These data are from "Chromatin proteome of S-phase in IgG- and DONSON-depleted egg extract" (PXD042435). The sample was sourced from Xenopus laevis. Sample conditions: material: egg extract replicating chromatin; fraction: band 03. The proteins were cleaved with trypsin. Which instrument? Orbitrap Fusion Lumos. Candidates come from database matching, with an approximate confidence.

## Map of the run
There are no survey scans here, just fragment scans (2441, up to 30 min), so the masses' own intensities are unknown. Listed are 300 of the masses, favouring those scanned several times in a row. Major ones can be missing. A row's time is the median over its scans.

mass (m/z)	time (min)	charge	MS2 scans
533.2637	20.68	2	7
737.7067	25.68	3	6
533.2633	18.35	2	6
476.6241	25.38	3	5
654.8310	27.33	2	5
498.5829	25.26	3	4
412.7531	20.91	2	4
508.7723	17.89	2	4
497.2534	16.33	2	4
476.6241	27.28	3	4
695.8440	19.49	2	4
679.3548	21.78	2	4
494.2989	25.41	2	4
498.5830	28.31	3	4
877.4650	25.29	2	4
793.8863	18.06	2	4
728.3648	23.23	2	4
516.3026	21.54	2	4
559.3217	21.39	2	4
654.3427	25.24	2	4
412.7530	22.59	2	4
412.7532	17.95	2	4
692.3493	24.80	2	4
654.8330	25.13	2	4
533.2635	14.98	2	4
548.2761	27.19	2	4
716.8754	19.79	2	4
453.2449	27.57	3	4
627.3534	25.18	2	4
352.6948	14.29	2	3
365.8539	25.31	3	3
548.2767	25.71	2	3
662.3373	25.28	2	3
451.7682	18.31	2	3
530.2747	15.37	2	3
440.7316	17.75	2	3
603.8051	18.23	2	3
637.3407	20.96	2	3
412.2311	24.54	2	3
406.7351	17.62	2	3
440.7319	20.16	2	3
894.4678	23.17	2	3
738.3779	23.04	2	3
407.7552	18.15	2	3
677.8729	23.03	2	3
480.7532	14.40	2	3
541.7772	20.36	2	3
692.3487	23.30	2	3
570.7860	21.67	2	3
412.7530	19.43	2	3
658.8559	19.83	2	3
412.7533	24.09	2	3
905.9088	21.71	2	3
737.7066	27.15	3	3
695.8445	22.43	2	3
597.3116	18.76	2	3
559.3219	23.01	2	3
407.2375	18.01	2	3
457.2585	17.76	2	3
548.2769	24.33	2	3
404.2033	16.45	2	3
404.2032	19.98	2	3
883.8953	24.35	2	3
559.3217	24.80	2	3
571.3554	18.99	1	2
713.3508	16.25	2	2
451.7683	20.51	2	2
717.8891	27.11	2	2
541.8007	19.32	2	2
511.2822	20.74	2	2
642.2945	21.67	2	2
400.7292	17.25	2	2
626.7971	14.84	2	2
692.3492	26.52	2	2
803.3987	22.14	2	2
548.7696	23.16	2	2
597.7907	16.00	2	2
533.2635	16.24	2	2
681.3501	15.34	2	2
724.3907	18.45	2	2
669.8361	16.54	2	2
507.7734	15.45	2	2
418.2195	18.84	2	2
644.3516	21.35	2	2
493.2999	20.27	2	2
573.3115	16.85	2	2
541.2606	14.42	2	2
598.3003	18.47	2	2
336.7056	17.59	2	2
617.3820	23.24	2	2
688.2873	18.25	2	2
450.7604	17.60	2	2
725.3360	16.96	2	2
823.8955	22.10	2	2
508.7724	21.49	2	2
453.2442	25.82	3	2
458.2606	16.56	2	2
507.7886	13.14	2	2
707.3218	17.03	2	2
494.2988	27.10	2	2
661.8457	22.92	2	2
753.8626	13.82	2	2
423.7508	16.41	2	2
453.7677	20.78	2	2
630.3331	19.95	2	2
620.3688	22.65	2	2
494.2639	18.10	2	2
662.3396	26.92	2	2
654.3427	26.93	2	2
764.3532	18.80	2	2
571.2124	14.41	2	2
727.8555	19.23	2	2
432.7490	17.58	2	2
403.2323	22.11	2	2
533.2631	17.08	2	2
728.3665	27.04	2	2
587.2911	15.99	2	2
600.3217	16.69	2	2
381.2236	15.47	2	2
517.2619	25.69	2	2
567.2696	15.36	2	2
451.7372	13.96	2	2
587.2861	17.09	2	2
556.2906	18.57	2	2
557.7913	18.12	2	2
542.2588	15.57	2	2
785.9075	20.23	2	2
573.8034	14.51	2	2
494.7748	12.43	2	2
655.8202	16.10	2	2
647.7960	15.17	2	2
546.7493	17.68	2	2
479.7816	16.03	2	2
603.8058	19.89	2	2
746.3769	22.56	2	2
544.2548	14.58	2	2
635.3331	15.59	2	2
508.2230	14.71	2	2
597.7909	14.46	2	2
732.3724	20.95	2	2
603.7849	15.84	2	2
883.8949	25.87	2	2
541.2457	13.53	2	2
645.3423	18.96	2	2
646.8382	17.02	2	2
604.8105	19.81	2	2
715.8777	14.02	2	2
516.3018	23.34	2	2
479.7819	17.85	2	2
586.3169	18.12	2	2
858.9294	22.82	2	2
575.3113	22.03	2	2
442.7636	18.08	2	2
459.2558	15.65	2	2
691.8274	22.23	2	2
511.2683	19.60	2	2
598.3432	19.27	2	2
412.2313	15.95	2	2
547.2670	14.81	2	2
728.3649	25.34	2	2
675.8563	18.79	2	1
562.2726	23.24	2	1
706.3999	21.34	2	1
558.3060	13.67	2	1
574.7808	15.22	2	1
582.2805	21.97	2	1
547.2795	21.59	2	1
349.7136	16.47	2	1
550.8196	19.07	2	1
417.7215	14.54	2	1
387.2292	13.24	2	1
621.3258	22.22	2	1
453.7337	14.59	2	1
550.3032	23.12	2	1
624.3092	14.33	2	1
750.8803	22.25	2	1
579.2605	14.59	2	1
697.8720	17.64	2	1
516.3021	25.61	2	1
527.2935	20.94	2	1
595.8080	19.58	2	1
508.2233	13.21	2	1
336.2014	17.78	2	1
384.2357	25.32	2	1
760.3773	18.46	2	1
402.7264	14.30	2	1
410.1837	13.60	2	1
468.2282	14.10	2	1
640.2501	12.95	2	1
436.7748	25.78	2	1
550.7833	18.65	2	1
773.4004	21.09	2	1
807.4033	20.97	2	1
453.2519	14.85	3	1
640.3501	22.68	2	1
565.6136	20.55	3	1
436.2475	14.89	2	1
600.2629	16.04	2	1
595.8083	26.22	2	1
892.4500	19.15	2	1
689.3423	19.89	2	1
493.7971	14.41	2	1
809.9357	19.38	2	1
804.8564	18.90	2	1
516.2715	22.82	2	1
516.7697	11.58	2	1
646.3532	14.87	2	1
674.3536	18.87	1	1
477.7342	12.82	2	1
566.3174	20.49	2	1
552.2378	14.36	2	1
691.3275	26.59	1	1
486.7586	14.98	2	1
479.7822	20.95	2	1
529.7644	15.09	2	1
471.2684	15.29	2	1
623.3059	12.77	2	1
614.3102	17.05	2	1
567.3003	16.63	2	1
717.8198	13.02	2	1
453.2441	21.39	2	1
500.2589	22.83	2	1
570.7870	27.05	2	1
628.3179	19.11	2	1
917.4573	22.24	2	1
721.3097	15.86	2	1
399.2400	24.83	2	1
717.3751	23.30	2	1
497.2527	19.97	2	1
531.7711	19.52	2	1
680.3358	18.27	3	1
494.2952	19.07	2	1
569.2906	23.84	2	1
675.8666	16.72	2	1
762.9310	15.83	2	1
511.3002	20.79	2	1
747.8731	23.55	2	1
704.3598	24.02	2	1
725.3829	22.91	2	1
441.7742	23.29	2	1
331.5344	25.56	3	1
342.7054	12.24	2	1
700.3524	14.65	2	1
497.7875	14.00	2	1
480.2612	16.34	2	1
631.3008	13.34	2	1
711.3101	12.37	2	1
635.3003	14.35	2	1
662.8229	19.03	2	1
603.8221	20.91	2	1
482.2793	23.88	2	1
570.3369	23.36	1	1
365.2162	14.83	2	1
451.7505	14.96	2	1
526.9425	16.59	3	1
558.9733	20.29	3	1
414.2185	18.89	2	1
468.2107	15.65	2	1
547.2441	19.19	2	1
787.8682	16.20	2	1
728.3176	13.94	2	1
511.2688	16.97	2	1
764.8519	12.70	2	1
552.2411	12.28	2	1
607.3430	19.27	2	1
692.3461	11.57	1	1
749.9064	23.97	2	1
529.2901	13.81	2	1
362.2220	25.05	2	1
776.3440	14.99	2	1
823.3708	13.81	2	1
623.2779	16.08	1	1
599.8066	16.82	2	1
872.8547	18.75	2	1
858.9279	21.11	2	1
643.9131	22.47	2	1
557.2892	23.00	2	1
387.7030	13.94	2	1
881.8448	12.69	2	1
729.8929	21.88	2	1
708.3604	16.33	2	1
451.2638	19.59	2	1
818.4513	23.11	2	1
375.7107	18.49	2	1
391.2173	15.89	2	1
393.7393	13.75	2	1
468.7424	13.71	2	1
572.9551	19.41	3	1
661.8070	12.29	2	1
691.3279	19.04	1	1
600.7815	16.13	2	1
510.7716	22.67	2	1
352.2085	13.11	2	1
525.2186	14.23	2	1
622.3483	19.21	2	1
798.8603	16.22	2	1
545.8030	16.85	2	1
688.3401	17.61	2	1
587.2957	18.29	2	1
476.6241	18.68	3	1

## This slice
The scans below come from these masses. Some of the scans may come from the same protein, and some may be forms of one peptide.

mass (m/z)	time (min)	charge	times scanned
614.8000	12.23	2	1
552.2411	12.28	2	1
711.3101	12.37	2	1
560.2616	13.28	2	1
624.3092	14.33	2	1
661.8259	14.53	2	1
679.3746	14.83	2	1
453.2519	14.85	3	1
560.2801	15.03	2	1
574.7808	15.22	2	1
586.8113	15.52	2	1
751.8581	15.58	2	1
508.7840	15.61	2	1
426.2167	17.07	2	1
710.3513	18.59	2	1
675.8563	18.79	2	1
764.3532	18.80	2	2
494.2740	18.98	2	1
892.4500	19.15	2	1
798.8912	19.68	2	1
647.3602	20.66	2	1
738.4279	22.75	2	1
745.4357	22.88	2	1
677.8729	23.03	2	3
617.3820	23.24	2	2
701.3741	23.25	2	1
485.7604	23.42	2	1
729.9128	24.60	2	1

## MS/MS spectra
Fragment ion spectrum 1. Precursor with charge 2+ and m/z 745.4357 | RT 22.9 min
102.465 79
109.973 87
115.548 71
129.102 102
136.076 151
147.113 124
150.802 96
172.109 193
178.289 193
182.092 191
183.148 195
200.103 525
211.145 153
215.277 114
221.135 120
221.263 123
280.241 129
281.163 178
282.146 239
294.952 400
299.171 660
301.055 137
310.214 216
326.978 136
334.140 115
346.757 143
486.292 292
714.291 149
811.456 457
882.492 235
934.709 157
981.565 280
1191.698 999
Fragment annotation: {"y1": 147.113, "y4": 486.292, "y7": 811.456, "y8": 882.492, "y9": 981.565, "y11": 1191.698, "b2": 200.103, "b3": 299.171, "y1-H2O": 129.102, "b2-H2O": 182.092, "b3-H2O": 281.163, "b3-NH3": 282.146, "a2": 172.109, "int. PI-CO": 183.148, "int. PI": 211.145, "int. VPI": 310.214}
Matches:
1) QAVPIVAPVEPEIK	confident, 99%

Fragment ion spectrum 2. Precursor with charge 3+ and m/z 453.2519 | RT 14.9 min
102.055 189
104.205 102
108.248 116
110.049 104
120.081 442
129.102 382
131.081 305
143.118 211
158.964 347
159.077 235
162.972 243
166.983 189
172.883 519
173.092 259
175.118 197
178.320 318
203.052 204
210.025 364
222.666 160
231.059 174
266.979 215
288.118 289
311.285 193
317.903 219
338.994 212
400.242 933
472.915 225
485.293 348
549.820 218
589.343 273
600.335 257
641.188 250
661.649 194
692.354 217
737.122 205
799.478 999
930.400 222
Fragment annotation: {"y1": 175.118, "y5": 589.343, "y7": 799.478, "y7++": 400.242, "y9++": 485.293, "y10++": 549.820, "y11++": 600.335, "b2": 159.077, "a2": 131.081, "int. TEG": 288.118, "imm. E": 102.055}
Matches:
1) ASTEGIPIKGTQR	confident, 99%

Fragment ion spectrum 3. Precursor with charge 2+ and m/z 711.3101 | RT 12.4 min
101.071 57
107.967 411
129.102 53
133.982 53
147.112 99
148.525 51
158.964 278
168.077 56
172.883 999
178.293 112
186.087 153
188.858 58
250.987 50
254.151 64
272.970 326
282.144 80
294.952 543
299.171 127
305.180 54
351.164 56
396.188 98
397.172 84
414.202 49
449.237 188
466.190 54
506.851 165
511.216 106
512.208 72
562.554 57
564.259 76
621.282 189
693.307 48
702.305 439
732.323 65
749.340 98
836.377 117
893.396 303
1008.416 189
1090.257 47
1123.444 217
Fragment annotation: {"y1": 147.112, "y3": 305.180, "y5": 449.237, "y6": 564.259, "y7": 621.282, "y8": 749.340, "y9": 836.377, "y10": 893.396, "y11": 1008.416, "y12": 1123.444, "b2": 186.087, "b3": 299.171, "b4": 414.202, "y1-H2O": 129.102, "y8-NH3": 732.323, "b2-H2O": 168.077, "b3-NH3": 282.144, "b4-H2O": 396.188, "b4-NH3": 397.172, "b5-H2O": 511.216, "b5-NH3": 512.208, "a1": 101.071, "precursor-H2O++": 702.305}
Matches:
1) QGLDDGSQGDGSGTK	confident, 99%

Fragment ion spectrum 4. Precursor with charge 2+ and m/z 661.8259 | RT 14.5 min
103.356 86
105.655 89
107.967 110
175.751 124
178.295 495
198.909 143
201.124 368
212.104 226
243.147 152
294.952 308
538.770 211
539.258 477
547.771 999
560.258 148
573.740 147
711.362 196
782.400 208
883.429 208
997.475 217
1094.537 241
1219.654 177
Fragment annotation: {"y6": 782.400, "y8": 997.475, "y9": 1094.537, "y9++": 547.771, "b8": 883.429, "y9-H2O++": 538.770, "y9-NH3++": 539.258, "a2": 201.124, "int. PN": 212.104}
Matches:
1) DLPNTDNIHQR	fairly confident, 90%

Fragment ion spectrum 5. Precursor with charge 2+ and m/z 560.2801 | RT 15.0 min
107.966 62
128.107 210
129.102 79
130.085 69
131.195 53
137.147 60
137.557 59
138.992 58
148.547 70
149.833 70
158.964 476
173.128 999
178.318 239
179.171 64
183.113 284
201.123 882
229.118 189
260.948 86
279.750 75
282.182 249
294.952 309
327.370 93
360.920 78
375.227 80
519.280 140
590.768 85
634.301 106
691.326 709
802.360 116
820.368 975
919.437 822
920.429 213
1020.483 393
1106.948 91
Fragment annotation: {"y3": 375.227, "y5": 519.280, "y6": 634.301, "y7": 691.326, "y8": 820.368, "y9": 919.437, "y10": 1020.483, "b2": 201.123, "y1-H2O": 129.102, "y1-NH3": 130.085, "y8-H2O": 802.360, "b2-H2O": 183.113, "b3-H2O": 282.182, "a2": 173.128, "int. VE": 229.118}
Matches:
1) VTVEGDGSLDK	confident, 99%

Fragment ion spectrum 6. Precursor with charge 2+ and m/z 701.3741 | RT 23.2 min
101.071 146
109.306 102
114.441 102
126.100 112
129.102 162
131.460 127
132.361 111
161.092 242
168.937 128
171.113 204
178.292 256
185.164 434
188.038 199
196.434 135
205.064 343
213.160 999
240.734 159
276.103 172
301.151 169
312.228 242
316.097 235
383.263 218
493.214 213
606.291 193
Fragment annotation: {"y2": 161.092, "y6": 606.291, "b2": 213.160, "b3": 312.228, "b4": 383.263, "y4-CH4SO": 301.151, "a2": 185.164, "int. VA": 171.113, "int. GM(ox)": 205.064, "int. GM(ox)A": 276.103, "imm. Q": 101.071}
Matches:
1) VLVAEVNALQGM(ox)AA	leaning, 80%

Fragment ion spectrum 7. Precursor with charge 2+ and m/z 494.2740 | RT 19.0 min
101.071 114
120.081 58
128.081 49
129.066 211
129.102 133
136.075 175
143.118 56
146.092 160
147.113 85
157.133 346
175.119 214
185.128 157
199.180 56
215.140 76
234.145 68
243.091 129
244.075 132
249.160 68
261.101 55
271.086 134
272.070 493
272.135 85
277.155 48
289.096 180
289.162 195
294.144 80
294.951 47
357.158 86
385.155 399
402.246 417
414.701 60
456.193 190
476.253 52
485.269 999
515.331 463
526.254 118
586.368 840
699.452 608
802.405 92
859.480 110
Fragment annotation: {"y1": 175.119, "y2": 289.162, "y3": 402.246, "y4": 515.331, "y5": 586.368, "y6": 699.452, "y7": 859.480, "b2": 289.096, "y2-NH3": 272.135, "b2-H2O": 271.086, "b2-NH3": 272.070, "b3-NH3": 385.155, "b4-NH3": 456.193, "a1": 101.071, "a2": 261.101, "precursor-H2O++": 485.269, "int. LA-CO": 157.133, "int. LA": 185.128}
Matches:
1) QC(cam)LALLNR	confident, 99%

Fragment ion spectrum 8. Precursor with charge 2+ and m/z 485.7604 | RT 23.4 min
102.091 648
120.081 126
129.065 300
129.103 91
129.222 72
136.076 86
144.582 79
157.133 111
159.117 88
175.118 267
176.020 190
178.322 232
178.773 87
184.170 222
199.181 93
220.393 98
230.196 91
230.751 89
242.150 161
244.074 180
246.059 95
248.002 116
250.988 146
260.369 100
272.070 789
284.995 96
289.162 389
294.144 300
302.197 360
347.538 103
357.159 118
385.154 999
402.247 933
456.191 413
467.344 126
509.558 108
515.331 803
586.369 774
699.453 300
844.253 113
Compared with scan 7, this peptide measures about 17.03 Da lighter. The peaks in common include scan 7's y1, y2, y3, y4, y5 and y6. Moved by the same mass: scan 7's b2 to 272.070.
Fragment annotation: {"y1": 175.118, "y2": 289.162, "y3": 402.247, "y4": 515.331, "y5": 586.369, "y6": 699.453, "b2": 272.070, "b3": 385.154, "b4": 456.191, "a2": 244.074, "a3": 357.159}
Matches:
1) (pyro)-QC(cam)LALLNR	confident, 99%

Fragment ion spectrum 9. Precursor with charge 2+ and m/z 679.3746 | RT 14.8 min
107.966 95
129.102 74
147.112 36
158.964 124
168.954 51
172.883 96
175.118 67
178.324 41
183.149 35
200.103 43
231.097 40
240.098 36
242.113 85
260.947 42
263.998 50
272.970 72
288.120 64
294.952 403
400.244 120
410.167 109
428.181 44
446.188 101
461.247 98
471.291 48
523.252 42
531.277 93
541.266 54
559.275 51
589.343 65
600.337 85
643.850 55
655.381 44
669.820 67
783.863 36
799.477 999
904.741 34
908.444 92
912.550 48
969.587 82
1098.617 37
The same neutral mass as scan 2, in a different charge state and at about the same time. The peaks in common include that scan's y1, y5, y7, y7++ and y11++.
Fragment annotation: {"y1": 175.118, "y4": 461.247, "y5": 589.343, "y7": 799.477, "y7++": 400.244, "y8": 912.550, "y9": 969.587, "y10": 1098.617, "y11++": 600.337, "y12++": 643.850, "b5": 446.188, "b6": 559.275, "b3-H2O": 242.113, "b5-H2O": 428.181, "b6-H2O": 541.266, "a6": 531.277, "int. TE": 231.097, "int. TEG": 288.120}
Matches:
1) ASTEGIPIKGTQR	confident, 99%

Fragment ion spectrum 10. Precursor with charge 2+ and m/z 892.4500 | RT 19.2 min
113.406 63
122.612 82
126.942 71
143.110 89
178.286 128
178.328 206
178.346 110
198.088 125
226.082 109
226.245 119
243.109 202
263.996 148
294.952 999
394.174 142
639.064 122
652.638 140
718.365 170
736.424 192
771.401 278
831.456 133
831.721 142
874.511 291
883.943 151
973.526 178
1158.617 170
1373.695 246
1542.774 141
Fragment annotation: {"y6": 718.365, "y7": 831.456, "y9": 973.526, "y11": 1158.617, "y13": 1373.695, "y15++": 771.401, "b2": 243.109, "b2-NH3": 226.082, "b4-NH3": 394.174, "precursor-NH3++": 883.943}
Matches:
1) QNPASQNAAALLQDSQK	fairly confident, 90%

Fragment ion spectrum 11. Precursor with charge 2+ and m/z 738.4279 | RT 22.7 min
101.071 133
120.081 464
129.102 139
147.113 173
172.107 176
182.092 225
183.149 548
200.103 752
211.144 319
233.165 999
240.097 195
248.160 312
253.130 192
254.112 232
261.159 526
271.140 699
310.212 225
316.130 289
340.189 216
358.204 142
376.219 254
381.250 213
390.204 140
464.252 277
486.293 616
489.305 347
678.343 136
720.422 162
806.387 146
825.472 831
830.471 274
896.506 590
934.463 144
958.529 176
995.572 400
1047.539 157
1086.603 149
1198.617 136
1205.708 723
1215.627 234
Fragment annotation: {"y1": 147.113, "y4": 486.293, "y7": 825.472, "y8": 896.506, "y9": 995.572, "y11": 1205.708, "b2": 200.103, "b3": 271.140, "y1-H2O": 129.102, "b2-H2O": 182.092, "b3-H2O": 253.130, "b3-NH3": 254.112, "b5-NH3": 464.252, "a1": 101.071, "a2": 172.107, "int. PI-CO": 183.149, "int. PI": 211.144, "int. PIV": 310.212, "int. PIE": 340.189, "int. APIV": 381.250}
Matches:
1) QAAPIVAPIEPEIK	confident, 99%

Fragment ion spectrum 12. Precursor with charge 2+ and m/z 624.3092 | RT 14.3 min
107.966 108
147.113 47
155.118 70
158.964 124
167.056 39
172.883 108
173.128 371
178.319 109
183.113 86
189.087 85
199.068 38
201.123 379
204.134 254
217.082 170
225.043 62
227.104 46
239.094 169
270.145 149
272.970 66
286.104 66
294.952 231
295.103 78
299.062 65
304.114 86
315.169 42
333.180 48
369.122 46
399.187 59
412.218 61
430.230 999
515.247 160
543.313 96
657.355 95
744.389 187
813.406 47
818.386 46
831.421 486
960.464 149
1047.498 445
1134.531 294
Fragment annotation: {"y1": 147.113, "y2": 204.134, "y3": 333.180, "y4": 430.230, "y5": 543.313, "y6": 657.355, "y7": 744.389, "y8": 831.421, "y9": 960.464, "y10": 1047.498, "y11": 1134.531, "b2": 201.123, "b8": 818.386, "y3-H2O": 315.169, "y4-H2O": 412.218, "y8-H2O": 813.406, "y10-H2O++": 515.247, "b2-H2O": 183.113, "b3-H2O": 270.145, "b4-H2O": 399.187, "a2": 173.128, "int. SE-CO": 189.087, "int. SE": 217.082, "int. PE": 227.104, "int. SSE-H2O": 286.104, "int. SSE": 304.114}
Matches:
1) LSSESSNLPEGK	confident, 99%

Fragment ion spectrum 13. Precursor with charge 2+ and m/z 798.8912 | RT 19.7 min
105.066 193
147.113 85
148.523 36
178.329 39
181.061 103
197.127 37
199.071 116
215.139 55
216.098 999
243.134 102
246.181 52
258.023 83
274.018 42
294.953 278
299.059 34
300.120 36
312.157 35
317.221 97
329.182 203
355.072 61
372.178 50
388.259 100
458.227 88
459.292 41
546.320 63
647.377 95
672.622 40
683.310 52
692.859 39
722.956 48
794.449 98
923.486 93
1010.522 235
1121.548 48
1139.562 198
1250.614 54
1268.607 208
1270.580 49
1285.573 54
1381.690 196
Fragment annotation: {"y1": 147.113, "y2": 246.181, "y3": 317.221, "y4": 388.259, "y5": 459.292, "y6": 546.320, "y7": 647.377, "y8": 794.449, "y9": 923.486, "y10": 1010.522, "y11": 1139.562, "y12": 1268.607, "y13": 1381.690, "b2": 216.098, "b3": 329.182, "b4": 458.227, "y11-H2O": 1121.548, "y12-H2O": 1250.614, "b2-NH3": 199.071, "b3-NH3": 312.157, "int. LE-CO": 215.139, "int. LE": 243.134, "int. LEE": 372.178}
Matches:
1) SQLEESEFTSAAAVK	confident, 99%

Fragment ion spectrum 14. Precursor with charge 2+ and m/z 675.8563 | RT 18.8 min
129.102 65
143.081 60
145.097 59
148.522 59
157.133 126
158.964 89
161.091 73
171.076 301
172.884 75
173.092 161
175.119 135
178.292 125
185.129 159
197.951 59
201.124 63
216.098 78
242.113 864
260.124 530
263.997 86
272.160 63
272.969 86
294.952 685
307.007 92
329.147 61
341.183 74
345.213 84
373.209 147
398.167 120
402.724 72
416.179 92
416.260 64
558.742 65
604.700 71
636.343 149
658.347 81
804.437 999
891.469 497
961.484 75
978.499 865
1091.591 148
Fragment annotation: {"y1": 175.119, "y3": 416.260, "y5": 636.343, "y7": 804.437, "y7++": 402.724, "y8": 891.469, "y9": 978.499, "y10": 1091.591, "b3": 260.124, "b4": 373.209, "y9-NH3": 961.484, "b2-H2O": 171.076, "b3-H2O": 242.113, "a2": 161.091, "a4": 345.213, "int. TA-CO": 145.097, "int. AL-CO": 157.133, "int. TA": 173.092, "int. AL": 185.129, "int. LS": 201.124, "int. ALS": 272.160}
Matches:
1) STALSSPAGYQLR	confident, 99%

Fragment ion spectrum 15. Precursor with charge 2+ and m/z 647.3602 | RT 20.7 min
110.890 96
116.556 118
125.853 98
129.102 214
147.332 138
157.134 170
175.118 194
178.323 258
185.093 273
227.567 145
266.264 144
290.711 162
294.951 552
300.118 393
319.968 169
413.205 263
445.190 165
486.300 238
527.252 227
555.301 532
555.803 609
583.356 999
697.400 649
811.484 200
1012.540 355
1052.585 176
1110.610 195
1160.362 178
Fragment annotation: no assignments
Matches: none found

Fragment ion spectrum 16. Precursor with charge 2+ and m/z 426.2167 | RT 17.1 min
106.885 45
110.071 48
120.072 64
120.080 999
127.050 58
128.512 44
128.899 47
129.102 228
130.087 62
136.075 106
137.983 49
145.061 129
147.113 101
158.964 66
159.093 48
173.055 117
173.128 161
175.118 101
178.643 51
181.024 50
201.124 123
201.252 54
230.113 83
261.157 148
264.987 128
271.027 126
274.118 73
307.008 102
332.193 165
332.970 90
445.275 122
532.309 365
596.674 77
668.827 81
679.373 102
Fragment annotation: {"y1": 147.113, "y2": 261.157, "y3": 332.193, "y4": 445.275, "y5": 532.309, "y6": 679.373, "b2": 173.055, "y1-H2O": 129.102, "y1-NH3": 130.087, "a2": 145.061, "int. SL-CO": 173.128, "int. SL": 201.124, "imm. F": 120.080}
Matches:
1) DGFSLANK	confident, 99%

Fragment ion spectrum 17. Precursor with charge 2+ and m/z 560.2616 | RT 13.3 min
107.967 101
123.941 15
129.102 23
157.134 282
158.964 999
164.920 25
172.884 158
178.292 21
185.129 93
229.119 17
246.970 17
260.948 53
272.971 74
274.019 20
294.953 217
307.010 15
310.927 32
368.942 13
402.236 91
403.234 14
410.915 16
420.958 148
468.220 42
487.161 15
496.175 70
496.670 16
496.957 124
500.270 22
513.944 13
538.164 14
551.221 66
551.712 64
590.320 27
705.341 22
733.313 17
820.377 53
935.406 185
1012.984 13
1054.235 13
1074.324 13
Fragment annotation: {"y4": 402.236, "y6": 590.320, "y7": 705.341, "y8": 820.377, "y9": 935.406, "b2": 185.129, "y1-H2O": 129.102, "a2": 157.134}
Matches:
1) ALDDDSTPTGK	confident, 99%

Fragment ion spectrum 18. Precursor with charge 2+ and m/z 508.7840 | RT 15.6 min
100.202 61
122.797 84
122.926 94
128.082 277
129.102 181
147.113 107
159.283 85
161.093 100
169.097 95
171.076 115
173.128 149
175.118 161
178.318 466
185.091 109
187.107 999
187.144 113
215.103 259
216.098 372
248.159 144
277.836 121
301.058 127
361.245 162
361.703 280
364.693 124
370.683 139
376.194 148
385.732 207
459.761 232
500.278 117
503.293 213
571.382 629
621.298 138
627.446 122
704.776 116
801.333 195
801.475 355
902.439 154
Fragment annotation: {"y1": 147.113, "y2": 248.159, "y3": 361.245, "y5": 571.382, "y7": 801.475, "b2": 216.098, "y1-H2O": 129.102}
Matches:
1) TNTEPILTK	confident, 99%

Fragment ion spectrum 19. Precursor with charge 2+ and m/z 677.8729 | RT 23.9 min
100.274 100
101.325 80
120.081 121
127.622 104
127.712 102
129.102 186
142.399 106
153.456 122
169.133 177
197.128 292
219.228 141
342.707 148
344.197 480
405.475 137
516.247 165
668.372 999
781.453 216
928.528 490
Fragment annotation: {"y6": 668.372, "y7": 781.453, "y8": 928.528, "int. PV-CO": 169.133, "int. PV": 197.128, "int. PVF": 344.197, "imm. F": 120.081}
Matches:
1) ETPVFIPAPVER	fairly confident, 90%

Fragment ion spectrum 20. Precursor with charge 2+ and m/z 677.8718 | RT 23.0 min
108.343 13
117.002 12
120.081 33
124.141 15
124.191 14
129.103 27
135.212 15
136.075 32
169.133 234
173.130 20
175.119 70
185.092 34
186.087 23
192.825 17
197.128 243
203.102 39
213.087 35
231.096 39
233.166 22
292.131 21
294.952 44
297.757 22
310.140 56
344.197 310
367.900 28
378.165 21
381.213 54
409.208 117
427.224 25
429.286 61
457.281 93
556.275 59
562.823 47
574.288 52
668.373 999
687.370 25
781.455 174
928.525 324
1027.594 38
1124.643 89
The same precursor as scan 19. Recurring here: that scan's y6, y7 and y8.
Fragment annotation: {"y1": 175.119, "y6": 668.373, "y7": 781.455, "y8": 928.525, "y9": 1027.594, "y10": 1124.643, "y10++": 562.823, "b2": 231.096, "b4": 427.224, "b5": 574.288, "b6": 687.370, "b2-H2O": 213.087, "b3-H2O": 310.140, "b4-H2O": 409.208, "b5-H2O": 556.275, "a2": 203.102, "int. PV-CO": 169.133, "int. PV": 197.128, "int. PVF": 344.197, "int. PVFI": 457.281, "imm. F": 120.081}
Matches:
1) ETPVFIPAPVER	confident, 99%

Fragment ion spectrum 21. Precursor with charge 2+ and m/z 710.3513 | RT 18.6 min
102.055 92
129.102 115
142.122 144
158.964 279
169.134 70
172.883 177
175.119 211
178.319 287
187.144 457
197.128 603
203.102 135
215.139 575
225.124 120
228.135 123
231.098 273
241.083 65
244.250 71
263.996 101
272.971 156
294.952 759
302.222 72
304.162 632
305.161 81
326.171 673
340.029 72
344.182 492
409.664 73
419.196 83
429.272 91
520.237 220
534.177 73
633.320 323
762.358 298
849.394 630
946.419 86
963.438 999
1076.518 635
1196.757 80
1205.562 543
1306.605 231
Fragment annotation: {"y1": 175.119, "y2": 304.162, "y4": 520.237, "y5": 633.320, "y6": 762.358, "y7": 849.394, "y8": 963.438, "y9": 1076.518, "y10": 1205.562, "y11": 1306.605, "b2": 215.139, "b3": 344.182, "y8-NH3": 946.419, "b2-H2O": 197.128, "b3-H2O": 326.171, "a2": 187.144, "int. TE-CO": 203.102, "int. LN": 228.135, "int. TE": 231.098, "imm. E": 102.055}
Matches:
1) ITELNSELTDER	confident, 99%

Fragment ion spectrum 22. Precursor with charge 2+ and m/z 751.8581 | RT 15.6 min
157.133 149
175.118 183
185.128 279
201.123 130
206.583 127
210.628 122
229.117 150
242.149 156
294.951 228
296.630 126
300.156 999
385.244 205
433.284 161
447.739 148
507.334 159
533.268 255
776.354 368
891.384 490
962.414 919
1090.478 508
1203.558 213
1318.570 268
Fragment annotation: {"y1": 175.118, "y4": 533.268, "y6": 776.354, "y7": 891.384, "y8": 962.414, "y9": 1090.478, "y10": 1203.558, "b2": 185.128, "b3": 300.156, "a2": 157.133, "int. DL-CO": 201.123, "int. DL": 229.117, "int. LQ": 242.149}
Matches:
1) LADLQADNEETQR	confident, 99%

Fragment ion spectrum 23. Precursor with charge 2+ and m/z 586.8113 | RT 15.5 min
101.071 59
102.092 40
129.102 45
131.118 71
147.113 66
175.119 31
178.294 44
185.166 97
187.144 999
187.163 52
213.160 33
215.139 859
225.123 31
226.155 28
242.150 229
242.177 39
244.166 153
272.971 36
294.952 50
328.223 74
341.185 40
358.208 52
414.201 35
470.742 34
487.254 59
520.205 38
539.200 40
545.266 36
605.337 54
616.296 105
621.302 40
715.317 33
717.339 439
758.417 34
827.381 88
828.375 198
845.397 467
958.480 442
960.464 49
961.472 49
Fragment annotation: {"y1": 147.113, "y2": 244.166, "y3": 358.208, "y4": 487.254, "y5": 616.296, "y6": 717.339, "y7": 845.397, "y8": 958.480, "b2": 215.139, "b3": 328.223, "y1-H2O": 129.102, "y2-H2O": 226.155, "y3-NH3": 341.185, "y7-H2O": 827.381, "y7-NH3": 828.375, "y7-H2O++": 414.201, "y8-H2O++": 470.742, "a2": 187.144, "int. IQ": 242.150, "imm. Q": 101.071}
Matches:
1) TLIQTEENPK	confident, 99%

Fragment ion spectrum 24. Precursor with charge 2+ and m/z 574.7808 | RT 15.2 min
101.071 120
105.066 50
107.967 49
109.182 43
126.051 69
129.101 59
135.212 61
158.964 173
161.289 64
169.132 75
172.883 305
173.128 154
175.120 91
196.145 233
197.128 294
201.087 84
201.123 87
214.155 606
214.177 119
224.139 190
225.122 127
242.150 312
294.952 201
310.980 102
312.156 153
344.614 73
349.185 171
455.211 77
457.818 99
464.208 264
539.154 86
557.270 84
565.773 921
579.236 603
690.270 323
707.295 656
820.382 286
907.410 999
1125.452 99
Fragment annotation: {"y1": 175.120, "y3": 349.185, "y4": 464.208, "y5": 579.236, "y6": 707.295, "y7": 820.382, "y8": 907.410, "b2": 242.150, "y6-NH3": 690.270, "b2-H2O": 224.139, "b2-NH3": 225.122, "b3-NH3": 312.156, "a1": 101.071, "a2": 214.155, "precursor-H2O++": 565.773, "int. LS-CO": 173.128, "int. LS": 201.123}
Matches:
1) QLSLQDDSSR	confident, 99%

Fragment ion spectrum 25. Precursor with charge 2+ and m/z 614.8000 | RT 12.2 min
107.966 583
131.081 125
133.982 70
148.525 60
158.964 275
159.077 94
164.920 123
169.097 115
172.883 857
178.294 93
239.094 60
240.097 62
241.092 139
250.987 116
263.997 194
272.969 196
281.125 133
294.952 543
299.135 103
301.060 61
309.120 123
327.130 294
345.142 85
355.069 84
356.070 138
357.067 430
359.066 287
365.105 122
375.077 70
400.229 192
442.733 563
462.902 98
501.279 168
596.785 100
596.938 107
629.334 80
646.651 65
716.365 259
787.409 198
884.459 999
Fragment annotation: {"y3": 400.229, "y4": 501.279, "y5": 629.334, "y6": 716.365, "y7": 787.409, "y8": 884.459, "y8++": 442.733, "b4": 345.142, "b4-H2O": 327.130, "a2": 159.077}
Matches:
1) EGGTPASQTPQR	confident, 99%

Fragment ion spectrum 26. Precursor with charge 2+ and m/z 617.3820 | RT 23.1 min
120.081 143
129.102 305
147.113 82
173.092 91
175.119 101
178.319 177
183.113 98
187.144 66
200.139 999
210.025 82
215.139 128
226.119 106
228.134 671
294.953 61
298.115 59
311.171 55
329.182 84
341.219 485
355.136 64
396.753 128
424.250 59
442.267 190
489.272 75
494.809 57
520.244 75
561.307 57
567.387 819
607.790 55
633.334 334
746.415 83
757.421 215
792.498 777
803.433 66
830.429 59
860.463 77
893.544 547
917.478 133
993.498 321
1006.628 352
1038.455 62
Fragment annotation: {"y1": 147.113, "y5": 567.387, "y7": 792.498, "y7++": 396.753, "y8": 893.544, "y9": 1006.628, "b2": 228.134, "b3": 341.219, "b4": 442.267, "y1-H2O": 129.102, "y9-H2O++": 494.809, "b7-H2O": 746.415, "a2": 200.139, "int. LT-CO": 187.144, "int. LT": 215.139, "int. PQ": 226.119}
Matches:
1) NLLTPQPPLLK	confident, 99%

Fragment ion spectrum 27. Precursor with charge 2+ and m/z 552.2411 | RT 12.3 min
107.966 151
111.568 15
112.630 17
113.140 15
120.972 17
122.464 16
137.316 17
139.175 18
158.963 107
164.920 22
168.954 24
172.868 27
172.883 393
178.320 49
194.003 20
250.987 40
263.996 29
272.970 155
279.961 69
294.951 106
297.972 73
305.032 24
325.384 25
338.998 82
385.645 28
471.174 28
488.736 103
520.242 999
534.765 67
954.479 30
Fragment annotation: no assignments
Matches: unassigned

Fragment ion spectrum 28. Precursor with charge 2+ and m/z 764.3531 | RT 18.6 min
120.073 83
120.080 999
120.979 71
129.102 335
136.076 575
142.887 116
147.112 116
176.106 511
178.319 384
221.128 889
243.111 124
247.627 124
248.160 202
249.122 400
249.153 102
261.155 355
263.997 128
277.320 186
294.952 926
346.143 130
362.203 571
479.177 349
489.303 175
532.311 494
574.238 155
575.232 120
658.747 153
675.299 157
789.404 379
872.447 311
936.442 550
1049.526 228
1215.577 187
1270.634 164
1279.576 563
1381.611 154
Fragment annotation: {"y1": 147.112, "y2": 261.155, "y3": 362.203, "y5": 532.311, "y7": 789.404, "y8": 936.442, "y9": 1049.526, "y11": 1279.576, "b2": 249.122, "b4": 479.177, "y1-H2O": 129.102, "y8-CH4SO": 872.447, "y11-CH4SO": 1215.577, "b3-H2O": 346.143, "b6-CH4SO": 675.299, "a2": 221.128, "imm. F": 120.080}
Matches:
1) FTDDLM(ox)EQGLTNK	confident, 99%

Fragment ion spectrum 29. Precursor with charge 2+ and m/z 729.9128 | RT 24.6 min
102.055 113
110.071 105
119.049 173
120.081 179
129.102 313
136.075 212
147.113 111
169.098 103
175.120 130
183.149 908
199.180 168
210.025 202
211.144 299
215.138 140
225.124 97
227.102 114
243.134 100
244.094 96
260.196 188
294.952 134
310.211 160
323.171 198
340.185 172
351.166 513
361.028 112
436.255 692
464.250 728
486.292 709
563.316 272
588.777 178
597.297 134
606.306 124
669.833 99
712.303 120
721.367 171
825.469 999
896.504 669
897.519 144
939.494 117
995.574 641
Compared with scan 11, this peptide measures about 17.03 Da lighter. The peaks in common include scan 11's y1, y4, y7, y8 and y9.
Fragment annotation: {"y1": 147.113, "y2": 260.196, "y4": 486.292, "y7": 825.469, "y8": 896.504, "y9": 995.574, "b4": 351.166, "b5": 464.250, "b6": 563.316, "y1-H2O": 129.102, "a4": 323.171, "a5": 436.255, "int. AP": 169.098, "int. PI-CO": 183.149, "int. PI": 211.144, "int. IE-CO": 215.138, "int. IE-H2O": 225.124, "int. EP": 227.102, "int. IE": 243.134, "int. PIV": 310.211, "int. PIE": 340.185, "imm. E": 102.055}
Matches:
1) (pyro)-QAAPIVAPIEPEIK	confident, 98%

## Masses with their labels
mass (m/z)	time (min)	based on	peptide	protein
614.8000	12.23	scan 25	EGGTPASQTPQR	tcf20.L
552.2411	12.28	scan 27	unknown	-
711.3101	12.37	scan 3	QGLDDGSQGDGSGTK	myo18a.L
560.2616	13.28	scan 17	ALDDDSTPTGK	ppp1r9al.S
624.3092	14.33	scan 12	LSSESSNLPEGK	myo18a.L
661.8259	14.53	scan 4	DLPNTDNIHQR	nup205.S
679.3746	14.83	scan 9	ASTEGIPIKGTQR	nup205.S
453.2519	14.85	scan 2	ASTEGIPIKGTQR	nup205.S
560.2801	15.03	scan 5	VTVEGDGSLDK	nup205.S
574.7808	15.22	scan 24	QLSLQDDSSR	nup205.S
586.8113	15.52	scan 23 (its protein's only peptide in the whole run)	TLIQTEENPK	wrn (rests on one peptide)
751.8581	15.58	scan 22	LADLQADNEETQR	myo18a.L
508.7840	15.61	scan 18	TNTEPILTK	ppp1r9al.S
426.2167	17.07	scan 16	DGFSLANK	myo18a.L
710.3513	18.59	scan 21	ITELNSELTDER	myo18a.L
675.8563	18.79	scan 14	STALSSPAGYQLR	tcf20.L
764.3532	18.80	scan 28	FTDDLM(ox)EQGLTNK	nup205.S
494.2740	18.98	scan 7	QC(cam)LALLNR	nup205.S
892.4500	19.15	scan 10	QNPASQNAAALLQDSQK	myo18a.L
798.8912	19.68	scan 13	SQLEESEFTSAAAVK	myo18a.L
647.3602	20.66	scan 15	unknown	-
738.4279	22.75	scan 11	QAAPIVAPIEPEIK	tcf20.L
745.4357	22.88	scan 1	QAVPIVAPVEPEIK	a variant or close relative of tcf20.L
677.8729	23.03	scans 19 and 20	ETPVFIPAPVER	nup205.S
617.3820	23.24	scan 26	NLLTPQPPLLK	nup205.S
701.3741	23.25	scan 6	VLVAEVNALQGM(ox)AA (uncertain)	nup205.S, if the peptide is right
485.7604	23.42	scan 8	(pyro)-QC(cam)LALLNR	nup205.S
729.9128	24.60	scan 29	(pyro)-QAAPIVAPIEPEIK	tcf20.L

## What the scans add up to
- Scans 1, 11, 14, 25 and 29: 4 peptides of Transcription factor 20 isoform X1 (tcf20.L, A0A8J1MXH5) or of its close relatives.
- Scans 2, 4, 5, 7, 8, 9, 19, 20, 24, 26 and 28: 8 peptides of MGC83295 protein (nup205.S, Q642R6). These scans cover residues 70-82, 173-185, 256-266, 569-579, 1537-1547, 1603-1614, 1713-1720 and 1729-1738 of its 2011 residues. Scan 6 may belong here too.
- Scans 3, 10, 12, 13, 16, 21 and 22: 7 peptides of Unconventional myosin-XVIIIa (myo18a.L, A0A8J1M7K6). These scans cover residues 454-473, 826-840, 1046-1062, 1384-1395, 1504-1516 and 1783-1797 of its 2563 residues.
- Scans 17 and 18: 2 peptides of Neurabin-1 (ppp1r9al.S, A0A8J0U0G3). These scans cover residues 1041-1049 and 1238-1248 of its 1354 residues.